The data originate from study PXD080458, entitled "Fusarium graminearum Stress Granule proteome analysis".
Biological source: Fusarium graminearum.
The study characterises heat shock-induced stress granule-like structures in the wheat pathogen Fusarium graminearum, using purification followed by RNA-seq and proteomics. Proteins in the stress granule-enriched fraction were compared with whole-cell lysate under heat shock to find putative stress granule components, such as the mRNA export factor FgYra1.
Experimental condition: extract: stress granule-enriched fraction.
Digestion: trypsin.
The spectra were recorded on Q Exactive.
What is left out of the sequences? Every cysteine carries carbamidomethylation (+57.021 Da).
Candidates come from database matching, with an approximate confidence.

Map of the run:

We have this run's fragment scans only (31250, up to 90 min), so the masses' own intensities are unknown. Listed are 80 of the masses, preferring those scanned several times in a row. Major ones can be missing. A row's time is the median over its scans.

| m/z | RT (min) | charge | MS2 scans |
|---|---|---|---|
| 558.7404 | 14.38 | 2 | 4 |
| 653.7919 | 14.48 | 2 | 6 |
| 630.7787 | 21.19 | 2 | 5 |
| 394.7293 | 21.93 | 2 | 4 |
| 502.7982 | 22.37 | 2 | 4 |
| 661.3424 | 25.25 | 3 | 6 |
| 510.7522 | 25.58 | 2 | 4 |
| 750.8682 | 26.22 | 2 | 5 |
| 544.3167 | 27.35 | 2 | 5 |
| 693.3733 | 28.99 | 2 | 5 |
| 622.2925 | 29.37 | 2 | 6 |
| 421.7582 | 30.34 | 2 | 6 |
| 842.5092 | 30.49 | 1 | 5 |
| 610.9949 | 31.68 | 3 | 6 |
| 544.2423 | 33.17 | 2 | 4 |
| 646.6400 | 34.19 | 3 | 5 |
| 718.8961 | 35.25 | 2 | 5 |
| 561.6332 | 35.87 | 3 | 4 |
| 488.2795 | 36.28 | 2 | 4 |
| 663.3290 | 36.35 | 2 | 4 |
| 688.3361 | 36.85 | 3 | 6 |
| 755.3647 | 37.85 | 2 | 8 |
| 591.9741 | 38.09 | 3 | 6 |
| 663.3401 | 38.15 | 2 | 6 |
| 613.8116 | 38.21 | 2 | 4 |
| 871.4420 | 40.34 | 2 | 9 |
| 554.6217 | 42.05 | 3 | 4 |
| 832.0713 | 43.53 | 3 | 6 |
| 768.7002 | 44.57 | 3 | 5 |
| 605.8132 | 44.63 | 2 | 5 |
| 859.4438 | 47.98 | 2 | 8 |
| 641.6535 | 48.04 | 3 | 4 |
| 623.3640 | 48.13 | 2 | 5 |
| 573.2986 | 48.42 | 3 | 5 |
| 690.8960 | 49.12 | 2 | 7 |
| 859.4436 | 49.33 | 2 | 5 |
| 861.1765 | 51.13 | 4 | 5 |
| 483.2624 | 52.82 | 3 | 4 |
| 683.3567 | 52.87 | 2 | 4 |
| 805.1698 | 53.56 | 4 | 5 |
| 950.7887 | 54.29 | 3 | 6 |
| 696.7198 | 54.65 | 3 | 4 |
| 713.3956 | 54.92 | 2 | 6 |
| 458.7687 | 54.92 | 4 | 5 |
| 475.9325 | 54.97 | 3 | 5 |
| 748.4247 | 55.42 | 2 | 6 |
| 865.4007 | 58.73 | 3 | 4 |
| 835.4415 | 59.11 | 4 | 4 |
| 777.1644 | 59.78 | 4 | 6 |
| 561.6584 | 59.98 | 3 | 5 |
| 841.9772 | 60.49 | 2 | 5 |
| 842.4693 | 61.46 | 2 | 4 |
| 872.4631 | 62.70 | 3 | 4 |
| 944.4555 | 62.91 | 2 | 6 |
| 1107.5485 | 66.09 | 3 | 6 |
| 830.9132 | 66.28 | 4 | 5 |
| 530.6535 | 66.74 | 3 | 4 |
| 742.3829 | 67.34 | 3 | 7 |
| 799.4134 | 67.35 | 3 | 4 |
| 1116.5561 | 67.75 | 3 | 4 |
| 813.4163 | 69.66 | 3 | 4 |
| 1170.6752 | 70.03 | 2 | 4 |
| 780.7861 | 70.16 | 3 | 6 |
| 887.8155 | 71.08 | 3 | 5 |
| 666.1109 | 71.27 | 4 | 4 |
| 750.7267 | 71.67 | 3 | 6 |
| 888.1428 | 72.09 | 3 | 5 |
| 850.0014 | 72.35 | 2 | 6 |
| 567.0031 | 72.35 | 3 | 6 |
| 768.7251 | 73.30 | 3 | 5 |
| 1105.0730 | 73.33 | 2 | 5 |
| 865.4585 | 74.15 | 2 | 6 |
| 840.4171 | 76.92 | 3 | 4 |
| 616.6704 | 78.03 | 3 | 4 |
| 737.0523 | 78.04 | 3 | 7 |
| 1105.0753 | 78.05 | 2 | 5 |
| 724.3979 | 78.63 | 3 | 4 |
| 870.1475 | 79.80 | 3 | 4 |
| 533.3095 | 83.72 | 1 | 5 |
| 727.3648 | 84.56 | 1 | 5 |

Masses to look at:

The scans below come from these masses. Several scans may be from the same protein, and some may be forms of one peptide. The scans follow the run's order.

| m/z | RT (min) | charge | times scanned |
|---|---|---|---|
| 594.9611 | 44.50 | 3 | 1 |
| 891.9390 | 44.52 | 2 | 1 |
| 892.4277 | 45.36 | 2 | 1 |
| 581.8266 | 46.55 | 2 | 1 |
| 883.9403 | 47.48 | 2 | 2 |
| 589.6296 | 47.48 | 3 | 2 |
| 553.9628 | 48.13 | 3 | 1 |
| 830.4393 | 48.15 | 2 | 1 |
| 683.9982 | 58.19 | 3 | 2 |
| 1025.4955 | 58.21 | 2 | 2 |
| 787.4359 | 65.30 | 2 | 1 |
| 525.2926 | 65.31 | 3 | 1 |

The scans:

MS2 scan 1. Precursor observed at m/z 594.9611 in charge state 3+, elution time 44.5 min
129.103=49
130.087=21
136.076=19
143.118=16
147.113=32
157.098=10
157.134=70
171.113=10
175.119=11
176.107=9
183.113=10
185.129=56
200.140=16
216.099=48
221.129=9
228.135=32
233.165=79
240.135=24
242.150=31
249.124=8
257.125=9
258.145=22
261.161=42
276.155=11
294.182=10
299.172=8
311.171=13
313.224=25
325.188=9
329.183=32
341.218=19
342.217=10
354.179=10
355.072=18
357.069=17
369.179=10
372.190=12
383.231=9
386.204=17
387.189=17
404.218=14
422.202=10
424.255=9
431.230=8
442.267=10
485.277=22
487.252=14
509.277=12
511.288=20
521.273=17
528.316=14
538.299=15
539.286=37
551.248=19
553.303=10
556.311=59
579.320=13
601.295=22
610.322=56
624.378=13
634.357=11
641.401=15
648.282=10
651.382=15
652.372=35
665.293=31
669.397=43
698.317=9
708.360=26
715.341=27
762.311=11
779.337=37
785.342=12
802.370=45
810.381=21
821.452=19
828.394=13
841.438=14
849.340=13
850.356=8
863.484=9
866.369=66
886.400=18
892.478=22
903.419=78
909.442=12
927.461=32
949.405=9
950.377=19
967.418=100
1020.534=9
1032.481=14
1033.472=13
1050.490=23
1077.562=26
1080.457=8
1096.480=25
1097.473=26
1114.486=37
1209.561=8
First choice: LAGVTNLFTSNNM[Oxidation]QEK (0.99)
Marked peaks: 129.10 is y1-H2O; 130.09 is y1-NH3; 147.11 is y1; 157.10 is int. GV; 157.13 is a2; 185.13 is b2; 200.14 is int. NL-CO; 216.10 is int. TN; 221.13 is int. FT-CO; 228.14 is int. NL; 233.17 is int. LF-CO; 242.15 is b3; 249.12 is int. FT; 258.15 is y2-H2O; 261.16 is int. LF; 276.16 is y2; 311.17 is int. TNL-H2O; 313.22 is a4; 329.18 is int. TNL; 341.22 is b4; 372.19 is int. GVTN; 386.20 is y3-H2O; 387.19 is y3-NH3; 404.22 is y3; 424.26 is b5-H2O; 442.27 is b5; 487.25 is y4-CH4SO; 528.32 is a6; 538.30 is b6-H2O; 539.29 is b6-NH3; 551.25 is y4; 556.31 is b6; 601.30 is y5-CH4SO; 641.40 is a7; 651.38 is b7-H2O; 652.37 is b7-NH3; 665.29 is y5; 669.40 is b7; 715.34 is y6-CH4SO; 762.31 is y6-NH3; 779.34 is y6; 802.37 is y7-CH4SO; 849.34 is y7-NH3; 866.37 is y7; 903.42 is y8-CH4SO; 949.41 is y8-H2O; 967.42 is y8; 1050.49 is y9-CH4SO; 1096.48 is y9-H2O; 1114.49 is y9; 1209.56 is y10-H2O

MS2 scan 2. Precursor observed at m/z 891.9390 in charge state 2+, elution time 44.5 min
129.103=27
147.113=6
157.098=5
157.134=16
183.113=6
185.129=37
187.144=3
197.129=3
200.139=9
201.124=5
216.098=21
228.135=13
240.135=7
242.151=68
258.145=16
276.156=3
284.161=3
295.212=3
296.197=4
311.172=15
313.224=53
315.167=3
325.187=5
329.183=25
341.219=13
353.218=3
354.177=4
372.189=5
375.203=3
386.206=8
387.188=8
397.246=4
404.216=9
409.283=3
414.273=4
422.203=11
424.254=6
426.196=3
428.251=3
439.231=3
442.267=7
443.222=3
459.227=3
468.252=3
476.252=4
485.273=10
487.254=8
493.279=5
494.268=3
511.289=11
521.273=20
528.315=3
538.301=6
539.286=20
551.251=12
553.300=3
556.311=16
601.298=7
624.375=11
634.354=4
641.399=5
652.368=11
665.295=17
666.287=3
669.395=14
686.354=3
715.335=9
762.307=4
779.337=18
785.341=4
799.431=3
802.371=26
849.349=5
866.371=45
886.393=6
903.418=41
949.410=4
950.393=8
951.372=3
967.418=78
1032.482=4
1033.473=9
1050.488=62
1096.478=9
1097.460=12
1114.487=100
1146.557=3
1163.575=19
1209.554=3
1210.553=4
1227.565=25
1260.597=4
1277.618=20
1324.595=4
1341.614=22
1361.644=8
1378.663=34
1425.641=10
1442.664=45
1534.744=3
The same neutral mass as scan 1, in a different charge state and at about the same time. The peaks in common include scan 1's y2, y3, y4, y5, y6, y7, y8 and y9.
First choice: LAGVTNLFTSNNM[Oxidation]QEK (0.99)
Marked peaks: 129.10 is y1-H2O; 147.11 is y1; 157.10 is int. GV; 157.13 is a2; 183.11 is int. VT-H2O; 185.13 is b2; 200.14 is int. NL-CO; 201.12 is int. VT; 216.10 is int. TN; 228.14 is int. NL; 242.15 is b3; 258.15 is y2-H2O; 276.16 is y2; 311.17 is int. TNL-H2O; 313.22 is a4; 315.17 is int. VTN; 329.18 is int. TNL; 341.22 is b4; 372.19 is int. GVTN; 375.20 is int. NLF; 386.21 is y3-H2O; 387.19 is y3-NH3; 404.22 is y3; 414.27 is a5; 424.25 is b5-H2O; 428.25 is int. VTNL; 442.27 is b5; 476.25 is int. TNLF; 487.25 is y4-CH4SO; 528.32 is a6; 538.30 is b6-H2O; 539.29 is b6-NH3; 551.25 is y4; 556.31 is b6; 601.30 is y5-CH4SO; 641.40 is a7; 652.37 is b7-NH3; 665.30 is y5; 669.40 is b7; 715.34 is y6-CH4SO; 762.31 is y6-NH3; 779.34 is y6; 799.43 is b8-NH3; 802.37 is y7-CH4SO; 849.35 is y7-NH3; 866.37 is y7; 903.42 is y8-CH4SO; 949.41 is y8-H2O; 950.39 is y8-NH3; 967.42 is y8; 1050.49 is y9-CH4SO; 1096.48 is y9-H2O; 1097.46 is y9-NH3; 1114.49 is y9; 1163.58 is y10-CH4SO; 1209.55 is y10-H2O; 1210.55 is y10-NH3; 1227.57 is y10; 1277.62 is y11-CH4SO; 1324.60 is y11-NH3; 1341.61 is y11; 1361.64 is b13-H2O; 1378.66 is y12-CH4SO; 1425.64 is y12-NH3; 1442.66 is y12; 1534.74 is y14-CH4SO

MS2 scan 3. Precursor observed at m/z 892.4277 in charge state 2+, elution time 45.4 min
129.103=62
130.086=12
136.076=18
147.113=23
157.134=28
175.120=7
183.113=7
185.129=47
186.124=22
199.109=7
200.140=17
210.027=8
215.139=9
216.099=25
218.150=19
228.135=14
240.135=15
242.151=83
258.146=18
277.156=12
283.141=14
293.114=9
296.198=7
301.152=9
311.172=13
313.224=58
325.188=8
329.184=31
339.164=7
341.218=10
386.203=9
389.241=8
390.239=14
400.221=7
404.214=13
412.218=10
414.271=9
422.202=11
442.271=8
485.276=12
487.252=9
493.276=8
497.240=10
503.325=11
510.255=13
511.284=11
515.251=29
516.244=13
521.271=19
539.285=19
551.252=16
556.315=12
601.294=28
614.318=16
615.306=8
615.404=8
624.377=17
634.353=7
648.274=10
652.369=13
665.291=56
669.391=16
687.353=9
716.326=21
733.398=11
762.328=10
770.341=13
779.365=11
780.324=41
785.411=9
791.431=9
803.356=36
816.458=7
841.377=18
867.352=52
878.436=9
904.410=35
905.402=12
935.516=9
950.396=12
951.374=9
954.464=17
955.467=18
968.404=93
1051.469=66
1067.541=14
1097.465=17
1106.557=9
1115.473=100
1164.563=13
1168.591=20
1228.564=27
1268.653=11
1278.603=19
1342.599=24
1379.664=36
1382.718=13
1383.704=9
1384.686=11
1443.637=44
Relative to scan 2, the neutral mass is about 0.98 Da heavier. Recurring here: scan 2's b4, b5, b6, b7, y1, y3, y4 and y5. Moved by the same mass: scan 2's y6 to 780.32, y7 to 867.35, y8 to 968.40, y9 to 1115.47, y10 to 1228.56.
First choice: LAGVTNLFTSN[Deamidated]NM[Oxidation]QEK (0.95) / LAGVTNLFTSNN[Deamidated]M[Oxidation]QEK (0.05)
Marked peaks under the best match: 129.10 is y1-H2O; 130.09 is y1-NH3; 147.11 is y1; 157.13 is a2; 185.13 is b2; 200.14 is int. NL-CO; 216.10 is int. TN; 228.14 is int. NL; 242.15 is b3; 258.15 is y2-H2O; 311.17 is int. TNL-H2O; 313.22 is a4; 329.18 is int. TNL; 341.22 is b4; 386.20 is y3-H2O; 404.21 is y3; 414.27 is a5; 442.27 is b5; 487.25 is y4-CH4SO; 539.29 is b6-NH3; 551.25 is y4; 556.32 is b6; 601.29 is y5-CH4SO; 648.27 is y5-NH3; 652.37 is b7-NH3; 665.29 is y5; 669.39 is b7; 716.33 is y6-CH4SO; 780.32 is y6; 803.36 is y7-CH4SO; 816.46 is b8; 867.35 is y7; 950.40 is y8-H2O; 951.37 is y8-NH3; 968.40 is y8; 1051.47 is y9-CH4SO; 1097.47 is y9-H2O; 1115.47 is y9; 1164.56 is y10-CH4SO; 1228.56 is y10; 1278.60 is y11-CH4SO; 1342.60 is y11; 1443.64 is y12

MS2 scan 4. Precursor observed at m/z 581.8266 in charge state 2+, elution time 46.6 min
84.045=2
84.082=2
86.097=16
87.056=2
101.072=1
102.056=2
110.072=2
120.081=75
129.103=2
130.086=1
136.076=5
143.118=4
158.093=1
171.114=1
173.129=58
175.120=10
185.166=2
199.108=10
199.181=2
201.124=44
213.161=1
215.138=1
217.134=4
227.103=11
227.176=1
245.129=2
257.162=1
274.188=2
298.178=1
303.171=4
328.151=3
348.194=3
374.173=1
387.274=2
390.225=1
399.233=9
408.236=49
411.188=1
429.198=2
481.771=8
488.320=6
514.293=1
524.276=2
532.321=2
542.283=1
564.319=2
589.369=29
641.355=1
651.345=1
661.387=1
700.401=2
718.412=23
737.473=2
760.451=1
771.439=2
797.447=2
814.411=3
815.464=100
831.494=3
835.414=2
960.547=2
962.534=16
First choice: SLFPETTIVR (0.99)
Marked peaks: 84.05 is imm E-H2O; 86.10 is imm L/I; 102.06 is imm E; 120.08 is imm F; 158.09 is y1-NH3; 173.13 is a2; 175.12 is y1; 185.17 is int. IV-CO; 199.11 is int. PE-CO; 201.12 is b2; 213.16 is int. IV; 215.14 is int. TI; 217.13 is int. FP-CO; 227.10 is int. PE; 245.13 is int. FP; 257.16 is y2-NH3; 274.19 is y2; 328.15 is int. PET; 348.19 is b3; 374.17 is int. FPE; 387.27 is y3; 399.23 is y7-H2O²⁺; 408.24 is y7²⁺; 429.20 is int. PETT; 481.77 is y8²⁺; 488.32 is y4; 542.28 is int. PETTI; 589.37 is y5; 641.36 is int. PETTIV; 700.40 is y6-H2O; 718.41 is y6; 797.45 is y7-H2O; 815.46 is y7; 962.53 is y8

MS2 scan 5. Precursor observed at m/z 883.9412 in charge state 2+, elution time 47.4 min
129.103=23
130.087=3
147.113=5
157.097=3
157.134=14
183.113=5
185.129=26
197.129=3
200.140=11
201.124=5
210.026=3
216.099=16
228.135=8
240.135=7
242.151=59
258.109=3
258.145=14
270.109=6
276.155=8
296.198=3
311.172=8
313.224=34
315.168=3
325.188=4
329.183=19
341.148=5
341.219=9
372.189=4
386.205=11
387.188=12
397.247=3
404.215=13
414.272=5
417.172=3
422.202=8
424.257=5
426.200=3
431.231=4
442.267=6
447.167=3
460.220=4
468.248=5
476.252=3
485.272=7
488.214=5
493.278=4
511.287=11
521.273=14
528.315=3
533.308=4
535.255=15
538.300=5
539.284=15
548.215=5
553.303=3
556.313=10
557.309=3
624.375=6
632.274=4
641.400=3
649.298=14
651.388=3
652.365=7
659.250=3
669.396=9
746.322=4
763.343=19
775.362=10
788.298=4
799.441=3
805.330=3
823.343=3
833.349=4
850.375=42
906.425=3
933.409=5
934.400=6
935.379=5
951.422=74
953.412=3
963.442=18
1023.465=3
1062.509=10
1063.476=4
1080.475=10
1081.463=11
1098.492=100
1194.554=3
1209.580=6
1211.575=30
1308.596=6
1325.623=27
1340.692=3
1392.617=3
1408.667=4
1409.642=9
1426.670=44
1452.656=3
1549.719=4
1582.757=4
Relative to scan 1, the neutral mass is about 15.99 Da lighter. Recurring here: scan 1's b3, b4, b5, b6, b7, y1, y2 and y3. Moved by the same mass: scan 1's y4 to 535.26, y5 to 649.30, y6 to 763.34, y7 to 850.38, y8 to 951.42.
First choice: LAGVTNLFTSNNMQEK (0.99)
Marked peaks: 129.10 is y1-H2O; 130.09 is y1-NH3; 147.11 is y1; 157.10 is int. GV; 157.13 is a2; 183.11 is int. VT-H2O; 185.13 is b2; 200.14 is int. NL-CO; 201.12 is int. VT; 216.10 is int. TN; 228.14 is int. NL; 242.15 is b3; 258.11 is int. QE; 258.15 is y2-H2O; 276.16 is y2; 311.17 is int. TNL-H2O; 313.22 is a4; 315.17 is int. VTN; 329.18 is int. TNL; 341.22 is b4; 372.19 is int. GVTN; 386.21 is y3-H2O; 387.19 is y3-NH3; 404.22 is y3; 414.27 is a5; 417.17 is int. TSNN; 424.26 is b5-H2O; 442.27 is b5; 447.17 is int. SNNM; 476.25 is int. TNLF; 528.32 is a6; 535.26 is y4; 538.30 is b6-H2O; 539.28 is b6-NH3; 556.31 is b6; 632.27 is y5-NH3; 641.40 is a7; 649.30 is y5; 651.39 is b7-H2O; 652.37 is b7-NH3; 669.40 is b7; 746.32 is y6-NH3; 763.34 is y6; 799.44 is b8-NH3; 833.35 is y7-NH3; 850.38 is y7; 933.41 is y8-H2O; 934.40 is y8-NH3; 951.42 is y8; 1080.48 is y9-H2O; 1081.46 is y9-NH3; 1098.49 is y9; 1194.55 is y10-NH3; 1211.58 is y10; 1308.60 is y11-NH3; 1325.62 is y11; 1408.67 is y12-H2O; 1409.64 is y12-NH3; 1426.67 is y12; 1582.76 is y14
Further peaks fit a co-eluting peptide: AFPGDAFVGEEDSSALR/2 at m/z 884.41, with 488.21 is b5; 533.31 is y5; 963.44 is y9; 1062.51 is y10; 1209.58 is y11; 1452.66 is y14; 1549.72 is y15

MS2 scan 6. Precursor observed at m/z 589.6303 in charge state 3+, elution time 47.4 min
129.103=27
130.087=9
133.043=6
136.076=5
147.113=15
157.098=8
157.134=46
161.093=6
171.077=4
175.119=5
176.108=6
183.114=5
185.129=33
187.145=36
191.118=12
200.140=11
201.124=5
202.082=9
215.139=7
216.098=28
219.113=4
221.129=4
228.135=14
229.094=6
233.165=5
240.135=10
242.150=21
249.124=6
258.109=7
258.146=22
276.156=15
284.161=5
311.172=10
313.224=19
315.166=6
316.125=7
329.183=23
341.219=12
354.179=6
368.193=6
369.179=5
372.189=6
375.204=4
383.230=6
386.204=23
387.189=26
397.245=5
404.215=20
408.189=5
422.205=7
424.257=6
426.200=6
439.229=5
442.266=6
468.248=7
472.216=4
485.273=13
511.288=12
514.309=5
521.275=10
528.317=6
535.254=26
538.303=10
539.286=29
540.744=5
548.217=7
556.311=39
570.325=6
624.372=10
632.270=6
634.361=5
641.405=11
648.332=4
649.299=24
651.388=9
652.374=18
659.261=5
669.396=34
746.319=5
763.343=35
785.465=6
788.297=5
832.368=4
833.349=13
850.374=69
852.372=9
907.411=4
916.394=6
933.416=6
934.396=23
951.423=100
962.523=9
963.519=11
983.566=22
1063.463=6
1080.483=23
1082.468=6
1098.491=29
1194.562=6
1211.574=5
Same neutral mass as scan 5, at another charge and at about the same time. The peaks in common include scan 5's y3, y4, y5, y6, y7, y8, y9 and y10.
First choice: LAGVTNLFTSNNMQEK (0.99)
Marked peaks: 129.10 is y1-H2O; 130.09 is y1-NH3; 147.11 is y1; 157.10 is int. GV; 157.13 is a2; 183.11 is int. VT-H2O; 185.13 is b2; 200.14 is int. NL-CO; 201.12 is int. VT; 202.08 is int. SN; 216.10 is int. TN; 221.13 is int. FT-CO; 228.14 is int. NL; 229.09 is int. NN; 242.15 is b3; 249.12 is int. FT; 258.11 is int. QE; 258.15 is y2-H2O; 276.16 is y2; 311.17 is int. TNL-H2O; 313.22 is a4; 315.17 is int. VTN; 316.13 is int. SNN; 329.18 is int. TNL; 341.22 is b4; 372.19 is int. GVTN; 375.20 is int. NLF; 386.20 is y3-H2O; 387.19 is y3-NH3; 404.22 is y3; 424.26 is b5-H2O; 442.27 is b5; 528.32 is a6; 535.25 is y4; 538.30 is b6-H2O; 539.29 is b6-NH3; 540.74 is y9-H2O²⁺; 556.31 is b6; 632.27 is y5-NH3; 649.30 is y5; 651.39 is b7-H2O; 652.37 is b7-NH3; 669.40 is b7; 746.32 is y6-NH3; 763.34 is y6; 832.37 is y7-H2O; 833.35 is y7-NH3; 850.37 is y7; 933.42 is y8-H2O; 934.40 is y8-NH3; 951.42 is y8; 1080.48 is y9-H2O; 1098.49 is y9; 1211.57 is y10

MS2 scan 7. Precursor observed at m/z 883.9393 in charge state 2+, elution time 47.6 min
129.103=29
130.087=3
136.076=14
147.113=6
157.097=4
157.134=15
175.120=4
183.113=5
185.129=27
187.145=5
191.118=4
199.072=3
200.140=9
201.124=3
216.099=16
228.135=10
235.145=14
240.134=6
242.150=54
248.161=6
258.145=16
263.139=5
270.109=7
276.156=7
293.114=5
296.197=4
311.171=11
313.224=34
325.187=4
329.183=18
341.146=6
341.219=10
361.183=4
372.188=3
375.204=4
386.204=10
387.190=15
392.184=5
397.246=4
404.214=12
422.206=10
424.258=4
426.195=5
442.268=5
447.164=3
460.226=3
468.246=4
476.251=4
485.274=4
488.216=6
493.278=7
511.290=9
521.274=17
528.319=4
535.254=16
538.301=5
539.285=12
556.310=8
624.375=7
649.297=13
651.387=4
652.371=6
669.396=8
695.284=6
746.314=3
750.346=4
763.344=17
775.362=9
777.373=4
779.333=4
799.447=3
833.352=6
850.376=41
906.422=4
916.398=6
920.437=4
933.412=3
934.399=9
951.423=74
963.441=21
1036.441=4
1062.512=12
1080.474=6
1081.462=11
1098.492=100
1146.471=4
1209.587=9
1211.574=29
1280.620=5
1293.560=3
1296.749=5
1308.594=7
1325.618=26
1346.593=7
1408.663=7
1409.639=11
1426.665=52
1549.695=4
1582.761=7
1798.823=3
Same precursor as scan 5 and at about the same time. Recurring here: scan 5's y6, y7, y8, y9, y10, y11, y12 and y14.
First choice: LAGVTNLFTSNNMQEK (0.99)
Marked peaks: 129.10 is y1-H2O; 130.09 is y1-NH3; 147.11 is y1; 157.10 is int. GV; 157.13 is a2; 183.11 is int. VT-H2O; 185.13 is b2; 200.14 is int. NL-CO; 201.12 is int. VT; 216.10 is int. TN; 228.14 is int. NL; 242.15 is b3; 258.15 is y2-H2O; 276.16 is y2; 311.17 is int. TNL-H2O; 313.22 is a4; 329.18 is int. TNL; 341.22 is b4; 372.19 is int. GVTN; 375.20 is int. NLF; 386.20 is y3-H2O; 387.19 is y3-NH3; 404.21 is y3; 424.26 is b5-H2O; 442.27 is b5; 447.16 is int. SNNM; 476.25 is int. TNLF; 528.32 is a6; 535.25 is y4; 538.30 is b6-H2O; 539.29 is b6-NH3; 556.31 is b6; 649.30 is y5; 651.39 is b7-H2O; 652.37 is b7-NH3; 669.40 is b7; 746.31 is y6-NH3; 763.34 is y6; 833.35 is y7-NH3; 850.38 is y7; 933.41 is y8-H2O; 934.40 is y8-NH3; 951.42 is y8; 1080.47 is y9-H2O; 1081.46 is y9-NH3; 1098.49 is y9; 1211.57 is y10; 1308.59 is y11-NH3; 1325.62 is y11; 1408.66 is y12-H2O; 1409.64 is y12-NH3; 1426.67 is y12; 1582.76 is y14
Further peaks fit a co-eluting peptide: AFPGDAFVGEEDSSALR/2 at m/z 884.41, with 175.12 is y1; 488.22 is b5; 777.37 is y7; 906.42 is y8; 963.44 is y9; 1062.51 is y10; 1280.62 is y12

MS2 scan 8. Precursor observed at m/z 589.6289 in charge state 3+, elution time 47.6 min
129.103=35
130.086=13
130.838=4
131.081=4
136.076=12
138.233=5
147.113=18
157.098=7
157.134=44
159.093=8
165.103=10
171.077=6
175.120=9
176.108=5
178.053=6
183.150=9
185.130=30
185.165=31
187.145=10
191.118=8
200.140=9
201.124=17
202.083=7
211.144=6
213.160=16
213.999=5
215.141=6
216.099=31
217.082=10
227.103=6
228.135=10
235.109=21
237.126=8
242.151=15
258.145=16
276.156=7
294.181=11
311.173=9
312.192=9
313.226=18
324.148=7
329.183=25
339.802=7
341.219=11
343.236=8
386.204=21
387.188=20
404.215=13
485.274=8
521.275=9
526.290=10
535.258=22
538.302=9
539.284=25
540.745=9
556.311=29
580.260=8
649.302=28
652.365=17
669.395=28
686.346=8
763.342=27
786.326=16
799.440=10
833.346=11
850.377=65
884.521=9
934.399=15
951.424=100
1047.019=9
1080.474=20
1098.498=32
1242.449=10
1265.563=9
The same neutral mass as scan 7, in a different charge state and at about the same time. Recurring here: that scan's y2, y3, y4, y5, y6, y7, y8 and y9.
First choice: LAGVTNLFTSNNMQEK (0.99)
Marked peaks: 129.10 is y1-H2O; 130.09 is y1-NH3; 147.11 is y1; 157.10 is int. GV; 157.13 is a2; 185.13 is b2; 200.14 is int. NL-CO; 201.12 is int. VT; 202.08 is int. SN; 216.10 is int. TN; 228.14 is int. NL; 242.15 is b3; 258.15 is y2-H2O; 276.16 is y2; 311.17 is int. TNL-H2O; 313.23 is a4; 329.18 is int. TNL; 341.22 is b4; 386.20 is y3-H2O; 387.19 is y3-NH3; 404.22 is y3; 535.26 is y4; 538.30 is b6-H2O; 539.28 is b6-NH3; 540.75 is y9-H2O²⁺; 556.31 is b6; 649.30 is y5; 652.37 is b7-NH3; 669.40 is b7; 763.34 is y6; 799.44 is b8-NH3; 833.35 is y7-NH3; 850.38 is y7; 934.40 is y8-NH3; 951.42 is y8; 1080.47 is y9-H2O; 1098.50 is y9

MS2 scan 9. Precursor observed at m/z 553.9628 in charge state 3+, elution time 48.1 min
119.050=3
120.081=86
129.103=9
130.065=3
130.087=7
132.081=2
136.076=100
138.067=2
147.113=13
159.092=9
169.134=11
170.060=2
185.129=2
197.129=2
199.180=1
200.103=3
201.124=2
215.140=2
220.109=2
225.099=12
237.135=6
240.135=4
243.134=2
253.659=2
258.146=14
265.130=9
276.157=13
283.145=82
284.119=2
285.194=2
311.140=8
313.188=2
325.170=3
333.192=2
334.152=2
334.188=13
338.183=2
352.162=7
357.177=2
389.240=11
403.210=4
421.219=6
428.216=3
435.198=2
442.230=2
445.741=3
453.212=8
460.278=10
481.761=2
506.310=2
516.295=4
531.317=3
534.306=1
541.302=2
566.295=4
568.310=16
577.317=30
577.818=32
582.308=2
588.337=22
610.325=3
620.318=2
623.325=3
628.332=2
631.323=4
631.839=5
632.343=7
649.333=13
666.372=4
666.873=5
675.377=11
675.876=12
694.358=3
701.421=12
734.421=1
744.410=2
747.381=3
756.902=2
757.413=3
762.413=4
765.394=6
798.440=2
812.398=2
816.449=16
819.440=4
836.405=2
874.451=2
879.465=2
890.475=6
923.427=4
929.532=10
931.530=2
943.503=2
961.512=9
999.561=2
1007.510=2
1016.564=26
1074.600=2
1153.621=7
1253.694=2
First choice: FYPVHSIDIGAALEK (0.99)
Marked peaks: 120.08 is imm F; 129.10 is y1-H2O; 130.09 is y1-NH3; 136.08 is imm Y; 147.11 is y1; 169.13 is int. PV-CO; 185.13 is int. AL; 197.13 is int. PV; 200.10 is int. GAA; 201.12 is int. SI; 215.14 is int. LE-CO; 225.10 is int. HS; 237.14 is int. VH; 243.13 is int. LE; 258.15 is y2-H2O; 276.16 is y2; 283.15 is a2; 311.14 is b2; 313.19 is int. IGAA; 334.19 is int. PVH; 338.18 is int. HSI; 357.18 is b6-H2O²⁺; 389.24 is y3; 421.22 is int. PVHS; 453.21 is int. HSID; 460.28 is y4; 531.32 is y5; 534.31 is int. PVHSI; 568.31 is y11-H2O²⁺; 577.32 is y11²⁺; 577.82 is y11²⁺+i; 588.34 is y6; 649.33 is int. PVHSID; 666.37 is y13-H2O²⁺; 666.87 is y13-H2O²⁺+i; 675.38 is y13²⁺; 675.88 is y13²⁺+i; 701.42 is y7; 756.90 is y14²⁺; 798.44 is y8-H2O; 816.45 is y8; 929.53 is y9; 1016.56 is y10; 1153.62 is y11

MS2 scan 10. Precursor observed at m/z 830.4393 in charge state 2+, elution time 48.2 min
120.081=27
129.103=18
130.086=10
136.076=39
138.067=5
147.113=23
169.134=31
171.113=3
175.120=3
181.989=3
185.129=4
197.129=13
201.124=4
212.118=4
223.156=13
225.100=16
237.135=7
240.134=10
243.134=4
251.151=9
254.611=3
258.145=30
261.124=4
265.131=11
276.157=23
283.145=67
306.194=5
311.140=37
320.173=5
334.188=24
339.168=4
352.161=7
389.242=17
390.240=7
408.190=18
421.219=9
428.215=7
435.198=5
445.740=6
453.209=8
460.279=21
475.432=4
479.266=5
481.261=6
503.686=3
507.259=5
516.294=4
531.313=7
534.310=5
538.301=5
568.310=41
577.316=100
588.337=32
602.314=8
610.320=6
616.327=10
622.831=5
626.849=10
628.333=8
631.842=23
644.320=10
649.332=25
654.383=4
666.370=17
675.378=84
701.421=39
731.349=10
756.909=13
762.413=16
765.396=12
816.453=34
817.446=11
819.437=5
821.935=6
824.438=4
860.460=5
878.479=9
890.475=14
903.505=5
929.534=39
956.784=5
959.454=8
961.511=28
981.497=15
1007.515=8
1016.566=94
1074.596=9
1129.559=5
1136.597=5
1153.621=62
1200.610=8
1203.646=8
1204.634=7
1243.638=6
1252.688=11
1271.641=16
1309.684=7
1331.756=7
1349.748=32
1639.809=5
Same neutral mass as scan 9, at another charge and at about the same time. Recurring here: scan 9's y7, y8, y9, y10, y11, y11²⁺, y13²⁺ and y14²⁺.
First choice: FYPVHSIDIGAALEK (0.99)
Marked peaks: 120.08 is imm F; 129.10 is y1-H2O; 130.09 is y1-NH3; 136.08 is imm Y; 147.11 is y1; 169.13 is int. PV-CO; 171.11 is int. IG; 185.13 is int. AL; 197.13 is int. PV; 201.12 is int. SI; 225.10 is int. HS; 237.14 is int. VH; 243.13 is int. LE; 258.15 is y2-H2O; 261.12 is int. YP; 276.16 is y2; 283.15 is a2; 311.14 is b2; 334.19 is int. PVH; 389.24 is y3; 408.19 is b3; 421.22 is int. PVHS; 453.21 is int. HSID; 460.28 is y4; 479.27 is a4; 507.26 is b4; 531.31 is y5; 568.31 is y11-H2O²⁺; 577.32 is y11²⁺; 588.34 is y6; 616.33 is a5; 626.85 is y12²⁺; 644.32 is b5; 649.33 is int. PVHSID; 666.37 is y13-H2O²⁺; 675.38 is y13²⁺; 701.42 is y7; 731.35 is b6; 756.91 is y14²⁺; 816.45 is y8; 821.94 is precursor-NH3²⁺; 929.53 is y9; 959.45 is b8; 1016.57 is y10; 1129.56 is b10; 1136.60 is y11-NH3; 1153.62 is y11; 1200.61 is b11; 1252.69 is y12; 1271.64 is b12; 1349.75 is y13

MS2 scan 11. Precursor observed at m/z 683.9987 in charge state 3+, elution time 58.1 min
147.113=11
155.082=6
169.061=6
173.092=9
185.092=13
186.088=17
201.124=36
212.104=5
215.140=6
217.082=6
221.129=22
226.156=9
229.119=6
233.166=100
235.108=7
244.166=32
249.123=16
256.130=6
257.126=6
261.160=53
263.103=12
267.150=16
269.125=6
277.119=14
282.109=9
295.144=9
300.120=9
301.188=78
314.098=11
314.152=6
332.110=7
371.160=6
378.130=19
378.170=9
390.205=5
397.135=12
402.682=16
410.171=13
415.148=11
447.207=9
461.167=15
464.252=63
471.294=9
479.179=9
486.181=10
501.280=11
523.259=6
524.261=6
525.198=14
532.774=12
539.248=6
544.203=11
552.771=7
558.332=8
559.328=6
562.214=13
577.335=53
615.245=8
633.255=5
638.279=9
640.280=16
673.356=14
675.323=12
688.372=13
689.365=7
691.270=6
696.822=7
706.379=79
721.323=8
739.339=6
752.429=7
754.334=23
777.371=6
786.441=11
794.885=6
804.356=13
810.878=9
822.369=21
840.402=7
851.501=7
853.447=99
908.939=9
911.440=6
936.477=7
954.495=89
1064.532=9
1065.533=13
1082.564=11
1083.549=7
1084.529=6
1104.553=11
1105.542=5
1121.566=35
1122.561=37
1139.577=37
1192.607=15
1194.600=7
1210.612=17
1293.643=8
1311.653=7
First choice: IFFDDTTAGQTFELYGPK (0.99)
Marked peaks: 147.11 is y1; 155.08 is int. GP; 173.09 is int. TA; 186.09 is int. GQ; 217.08 is int. DT; 221.13 is int. TF-CO; 226.16 is y2-H2O; 233.17 is a2; 235.11 is int. FD-CO; 244.17 is y2; 249.12 is int. TF; 257.13 is int. AGQ; 261.16 is b2; 263.10 is int. FD; 267.15 is int. FF-CO; 277.12 is int. FE; 295.14 is int. FF; 301.19 is y3; 314.10 is int. DDT-H2O; 332.11 is int. DDT; 378.13 is int. FDD; 390.21 is int. FEL; 410.17 is int. FFD; 464.25 is y4; 479.18 is int. FDDT; 523.26 is b4; 525.20 is int. FFDD; 532.77 is y9-H2O²⁺; 577.34 is y5; 638.28 is b5; 688.37 is y6-H2O; 706.38 is y6; 721.32 is b6-H2O; 822.37 is b7-H2O; 853.45 is y7; 936.48 is y8-H2O; 954.50 is y8; 1065.53 is y9-NH3; 1082.56 is y9; 1121.57 is y10-H2O; 1122.56 is y10-H2O+i; 1139.58 is y10; 1192.61 is y11-H2O; 1210.61 is y11; 1293.64 is y12-H2O; 1311.65 is y12
Further peaks fit a co-eluting peptide: DISDARPDITHQCLLTLLDSPINK/4 at m/z 684.61, with 229.12 is b2; 471.29 is y4; 673.36 is y6; 786.44 is y7; 1084.53 is b10

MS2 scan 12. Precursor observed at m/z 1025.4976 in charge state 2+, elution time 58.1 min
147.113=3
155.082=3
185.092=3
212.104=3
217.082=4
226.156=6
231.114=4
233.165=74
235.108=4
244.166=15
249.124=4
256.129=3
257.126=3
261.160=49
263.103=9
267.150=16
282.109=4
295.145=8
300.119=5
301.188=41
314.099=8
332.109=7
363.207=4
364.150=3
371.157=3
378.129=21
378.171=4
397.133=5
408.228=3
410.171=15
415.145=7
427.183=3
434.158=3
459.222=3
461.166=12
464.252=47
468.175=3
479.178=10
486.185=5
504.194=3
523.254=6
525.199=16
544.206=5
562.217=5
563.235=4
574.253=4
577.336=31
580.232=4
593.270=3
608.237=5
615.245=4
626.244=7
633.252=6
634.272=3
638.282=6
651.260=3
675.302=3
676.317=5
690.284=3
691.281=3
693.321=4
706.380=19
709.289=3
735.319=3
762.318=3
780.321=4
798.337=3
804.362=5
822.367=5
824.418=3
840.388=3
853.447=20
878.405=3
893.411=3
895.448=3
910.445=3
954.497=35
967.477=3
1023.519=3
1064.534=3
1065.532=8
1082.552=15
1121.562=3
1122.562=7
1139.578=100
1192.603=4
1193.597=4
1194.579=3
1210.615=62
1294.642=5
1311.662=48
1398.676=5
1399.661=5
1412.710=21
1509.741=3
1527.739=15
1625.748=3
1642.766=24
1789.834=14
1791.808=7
The same neutral mass as scan 11, in a different charge state and at about the same time. Shared peaks include scan 11's y5, y6, y7, y8, y9, y10, y11 and y12.
First choice: IFFDDTTAGQTFELYGPK (0.99)
Marked peaks: 147.11 is y1; 155.08 is int. GP; 217.08 is int. DT; 226.16 is y2-H2O; 231.11 is int. TF-H2O; 233.17 is a2; 235.11 is int. FD-CO; 244.17 is y2; 249.12 is int. TF; 257.13 is int. AGQ; 261.16 is b2; 263.10 is int. FD; 267.15 is int. FF-CO; 295.15 is int. FF; 301.19 is y3; 314.10 is int. DDT-H2O; 332.11 is int. DDT; 378.13 is int. FDD; 408.23 is b3; 410.17 is int. FFD; 464.25 is y4; 479.18 is int. FDDT; 523.25 is b4; 525.20 is int. FFDD; 577.34 is y5; 638.28 is b5; 706.38 is y6; 822.37 is b7-H2O; 840.39 is b7; 853.45 is y7; 893.41 is b8-H2O; 954.50 is y8; 1065.53 is y9-NH3; 1082.55 is y9; 1121.56 is y10-H2O; 1139.58 is y10; 1192.60 is y11-H2O; 1193.60 is y11-NH3; 1210.62 is y11; 1294.64 is y12-NH3; 1311.66 is y12; 1412.71 is y13; 1527.74 is y14; 1625.75 is y15-NH3; 1642.77 is y15; 1789.83 is y16

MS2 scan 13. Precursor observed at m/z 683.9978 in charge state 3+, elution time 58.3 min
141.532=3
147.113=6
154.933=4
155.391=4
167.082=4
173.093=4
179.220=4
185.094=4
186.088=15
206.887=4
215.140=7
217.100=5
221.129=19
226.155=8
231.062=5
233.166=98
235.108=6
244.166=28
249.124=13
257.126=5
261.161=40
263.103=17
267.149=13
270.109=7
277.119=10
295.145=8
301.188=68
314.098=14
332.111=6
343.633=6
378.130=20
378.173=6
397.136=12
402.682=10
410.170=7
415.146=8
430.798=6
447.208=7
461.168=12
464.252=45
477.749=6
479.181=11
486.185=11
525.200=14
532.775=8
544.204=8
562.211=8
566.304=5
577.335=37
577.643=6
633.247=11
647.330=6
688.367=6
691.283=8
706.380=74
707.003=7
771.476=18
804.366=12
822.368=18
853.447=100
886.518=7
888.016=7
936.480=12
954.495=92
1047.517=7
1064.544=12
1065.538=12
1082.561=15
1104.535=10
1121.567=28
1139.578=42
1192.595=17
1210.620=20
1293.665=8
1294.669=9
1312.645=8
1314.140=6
Same precursor as scan 11 and at about the same time. Shared peaks include scan 11's y4, y5, y6, y7, y8, y9, y10 and y11.
First choice: IFFDDTTAGQTFELYGPK (0.99)
Marked peaks: 147.11 is y1; 173.09 is int. TA; 186.09 is int. GQ; 221.13 is int. TF-CO; 226.16 is y2-H2O; 231.06 is int. DD; 233.17 is a2; 235.11 is int. FD-CO; 244.17 is y2; 249.12 is int. TF; 257.13 is int. AGQ; 261.16 is b2; 263.10 is int. FD; 267.15 is int. FF-CO; 277.12 is int. FE; 295.15 is int. FF; 301.19 is y3; 314.10 is int. DDT-H2O; 332.11 is int. DDT; 378.13 is int. FDD; 410.17 is int. FFD; 464.25 is y4; 477.75 is y8²⁺; 479.18 is int. FDDT; 525.20 is int. FFDD; 532.78 is y9-H2O²⁺; 577.34 is y5; 647.33 is y12-H2O²⁺; 688.37 is y6-H2O; 706.38 is y6; 822.37 is b7-H2O; 853.45 is y7; 936.48 is y8-H2O; 954.50 is y8; 1064.54 is y9-H2O; 1065.54 is y9-NH3; 1082.56 is y9; 1121.57 is y10-H2O; 1139.58 is y10; 1192.60 is y11-H2O; 1210.62 is y11; 1293.67 is y12-H2O; 1294.67 is y12-H2O+i

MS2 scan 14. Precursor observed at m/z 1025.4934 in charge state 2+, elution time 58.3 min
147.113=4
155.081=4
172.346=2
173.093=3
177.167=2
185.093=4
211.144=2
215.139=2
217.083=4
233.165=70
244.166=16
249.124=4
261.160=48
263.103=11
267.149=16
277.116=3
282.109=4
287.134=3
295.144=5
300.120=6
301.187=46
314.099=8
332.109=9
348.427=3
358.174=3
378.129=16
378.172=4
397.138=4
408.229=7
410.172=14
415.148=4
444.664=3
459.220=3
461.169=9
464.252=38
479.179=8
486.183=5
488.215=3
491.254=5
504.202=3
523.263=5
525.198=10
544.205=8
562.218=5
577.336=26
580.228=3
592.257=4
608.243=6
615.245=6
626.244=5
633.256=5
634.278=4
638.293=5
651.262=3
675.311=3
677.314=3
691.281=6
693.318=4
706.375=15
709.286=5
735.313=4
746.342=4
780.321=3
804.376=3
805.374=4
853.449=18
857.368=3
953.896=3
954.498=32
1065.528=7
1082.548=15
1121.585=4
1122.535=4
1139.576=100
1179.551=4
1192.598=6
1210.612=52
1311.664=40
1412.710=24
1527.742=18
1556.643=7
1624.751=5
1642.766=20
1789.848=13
Same neutral mass as scan 13, in a different charge state and at about the same time. Recurring here: that scan's y4, y5, y6, y7, y8, y9, y10 and y11.
First choice: IFFDDTTAGQTFELYGPK (0.99)
Marked peaks: 147.11 is y1; 155.08 is int. GP; 173.09 is int. TA; 217.08 is int. DT; 233.17 is a2; 244.17 is y2; 249.12 is int. TF; 261.16 is b2; 263.10 is int. FD; 267.15 is int. FF-CO; 287.13 is int. GQT; 295.14 is int. FF; 301.19 is y3; 314.10 is int. DDT-H2O; 332.11 is int. DDT; 358.17 is int. TAGQ; 378.13 is int. FDD; 408.23 is b3; 410.17 is int. FFD; 464.25 is y4; 479.18 is int. FDDT; 491.25 is int. TFEL; 523.26 is b4; 525.20 is int. FFDD; 577.34 is y5; 706.38 is y6; 853.45 is y7; 954.50 is y8; 1065.53 is y9-NH3; 1082.55 is y9; 1139.58 is y10; 1192.60 is y11-H2O; 1210.61 is y11; 1311.66 is y12; 1412.71 is y13; 1527.74 is y14; 1624.75 is y15-H2O; 1642.77 is y15; 1789.85 is y16

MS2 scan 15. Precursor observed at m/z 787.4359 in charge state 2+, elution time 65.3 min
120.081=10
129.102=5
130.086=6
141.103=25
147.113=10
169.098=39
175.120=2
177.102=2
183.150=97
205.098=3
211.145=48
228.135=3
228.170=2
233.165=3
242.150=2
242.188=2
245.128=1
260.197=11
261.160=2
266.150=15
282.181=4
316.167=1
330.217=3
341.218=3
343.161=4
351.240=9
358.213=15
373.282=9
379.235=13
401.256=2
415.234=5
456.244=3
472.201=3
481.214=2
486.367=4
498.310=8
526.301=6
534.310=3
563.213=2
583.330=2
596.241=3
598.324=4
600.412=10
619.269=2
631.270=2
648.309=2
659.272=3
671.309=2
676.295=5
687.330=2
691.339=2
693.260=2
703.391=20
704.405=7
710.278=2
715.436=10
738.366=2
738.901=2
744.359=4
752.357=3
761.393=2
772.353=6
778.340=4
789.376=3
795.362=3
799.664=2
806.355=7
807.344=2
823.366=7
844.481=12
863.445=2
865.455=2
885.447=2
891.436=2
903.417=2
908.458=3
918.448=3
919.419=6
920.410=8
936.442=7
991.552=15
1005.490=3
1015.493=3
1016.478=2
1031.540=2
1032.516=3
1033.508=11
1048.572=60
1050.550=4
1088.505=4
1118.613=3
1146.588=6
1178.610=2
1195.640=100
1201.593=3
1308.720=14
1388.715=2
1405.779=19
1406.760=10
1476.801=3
First choice: PAPIFGFEDNLLLK (0.99)
Marked peaks: 120.08 is imm F; 129.10 is y1-H2O; 130.09 is y1-NH3; 141.10 is a2; 147.11 is y1; 169.10 is b2; 177.10 is int. FG-CO; 183.15 is int. PI-CO; 205.10 is int. FG; 211.15 is int. PI; 228.14 is int. NL; 233.17 is int. IF-CO; 242.19 is y2-H2O; 260.20 is y2; 261.16 is int. IF; 266.15 is b3; 282.18 is int. API; 341.22 is int. NLL; 343.16 is int. DNL; 351.24 is a4; 358.21 is int. PIF; 373.28 is y3; 379.24 is b4; 415.23 is int. PIFG; 456.24 is int. DNLL; 486.37 is y4; 498.31 is a5; 526.30 is b5; 583.33 is b6; 598.32 is y10²⁺; 600.41 is y5; 703.39 is y12²⁺; 715.44 is y6; 738.90 is y13²⁺; 844.48 is y7; 991.55 is y8; 1031.54 is y9-NH3; 1048.57 is y9; 1088.51 is b10; 1178.61 is y10-NH3; 1195.64 is y10; 1201.59 is b11; 1308.72 is y11; 1405.78 is y12; 1476.80 is y13

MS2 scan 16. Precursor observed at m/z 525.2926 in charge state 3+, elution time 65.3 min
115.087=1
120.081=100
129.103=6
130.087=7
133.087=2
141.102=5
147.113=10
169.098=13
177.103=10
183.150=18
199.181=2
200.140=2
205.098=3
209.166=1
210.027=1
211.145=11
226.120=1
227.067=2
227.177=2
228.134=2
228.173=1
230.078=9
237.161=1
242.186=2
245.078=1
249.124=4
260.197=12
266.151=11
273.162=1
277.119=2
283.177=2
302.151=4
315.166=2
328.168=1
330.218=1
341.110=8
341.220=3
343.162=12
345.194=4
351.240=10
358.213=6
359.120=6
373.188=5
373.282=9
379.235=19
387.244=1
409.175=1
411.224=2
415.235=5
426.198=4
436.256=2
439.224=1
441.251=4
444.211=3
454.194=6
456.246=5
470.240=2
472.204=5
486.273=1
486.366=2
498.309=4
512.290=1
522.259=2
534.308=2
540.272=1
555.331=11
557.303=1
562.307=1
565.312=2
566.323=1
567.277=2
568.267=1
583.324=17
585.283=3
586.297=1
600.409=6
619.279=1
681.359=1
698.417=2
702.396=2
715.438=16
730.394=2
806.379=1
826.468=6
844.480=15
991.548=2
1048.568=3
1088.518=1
The same neutral mass as scan 15, in a different charge state and at about the same time. The peaks in common include scan 15's y2, y3, y4, y5, y6, y7, y8 and y9.
First choice: PAPIFGFEDNLLLK (0.99)
Marked peaks: 120.08 is imm F; 129.10 is y1-H2O; 130.09 is y1-NH3; 141.10 is a2; 147.11 is y1; 169.10 is b2; 177.10 is int. FG-CO; 183.15 is int. PI-CO; 199.18 is int. LL-CO; 200.14 is int. NL-CO; 205.10 is int. FG; 211.15 is int. PI; 227.07 is int. ED-H2O; 227.18 is int. LL; 228.13 is int. NL; 230.08 is int. DN; 242.19 is y2-H2O; 245.08 is int. ED; 249.12 is int. FE-CO; 260.20 is y2; 266.15 is b3; 277.12 is int. FE; 341.11 is int. EDN-H2O; 341.22 is int. NLL; 343.16 is int. DNL; 351.24 is a4; 358.21 is int. PIF; 359.12 is int. EDN; 373.28 is y3; 379.24 is b4; 415.24 is int. PIFG; 456.25 is int. DNLL; 472.20 is int. EDNL; 486.37 is y4; 555.33 is a6; 562.31 is int. PIFGF; 565.31 is b6-H2O; 583.32 is b6; 600.41 is y5; 698.42 is y6-NH3; 702.40 is a7; 715.44 is y6; 730.39 is b7; 826.47 is y7-H2O; 844.48 is y7; 991.55 is y8; 1048.57 is y9

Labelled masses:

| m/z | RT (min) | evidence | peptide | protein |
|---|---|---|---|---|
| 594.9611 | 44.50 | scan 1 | LAGVTNLFTSNNM[Oxidation]QEK | Chromosome 4, complete genome (I1S8S9) |
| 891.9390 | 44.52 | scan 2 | LAGVTNLFTSNNM[Oxidation]QEK | Chromosome 4, complete genome (I1S8S9) |
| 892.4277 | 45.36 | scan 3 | LAGVTNLFTSN[Deamidated]NM[Oxidation]QEK (site uncertain) | Chromosome 4, complete genome (I1S8S9) |
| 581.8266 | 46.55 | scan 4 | SLFPETTIVR | Chromosome 4, complete genome (I1S8S9) |
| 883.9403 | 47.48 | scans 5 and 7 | LAGVTNLFTSNNMQEK | Chromosome 4, complete genome (I1S8S9) |
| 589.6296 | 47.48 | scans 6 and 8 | LAGVTNLFTSNNMQEK | Chromosome 4, complete genome (I1S8S9) |
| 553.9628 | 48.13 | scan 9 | FYPVHSIDIGAALEK | Chromosome 4, complete genome (I1S8S9) |
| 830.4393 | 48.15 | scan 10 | FYPVHSIDIGAALEK | Chromosome 4, complete genome (I1S8S9) |
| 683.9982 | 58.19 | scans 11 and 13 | IFFDDTTAGQTFELYGPK | Chromosome 4, complete genome (I1S8S9) |
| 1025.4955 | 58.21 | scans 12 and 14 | IFFDDTTAGQTFELYGPK | Chromosome 4, complete genome (I1S8S9) |
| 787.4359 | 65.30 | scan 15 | PAPIFGFEDNLLLK | Chromosome 4, complete genome (I1S8S9) |
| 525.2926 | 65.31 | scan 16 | PAPIFGFEDNLLLK | Chromosome 4, complete genome (I1S8S9) |

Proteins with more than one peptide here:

- Scans 1, 2, 3, 4, 5, 6, 7, 8, 9, 10, 11, 12, 13, 14, 15 and 16: 5 peptides of Chromosome 4, complete genome (FG07957.1, I1S8S9, Gibberella zeae). These scans cover residues 187-259 of its 375 residues.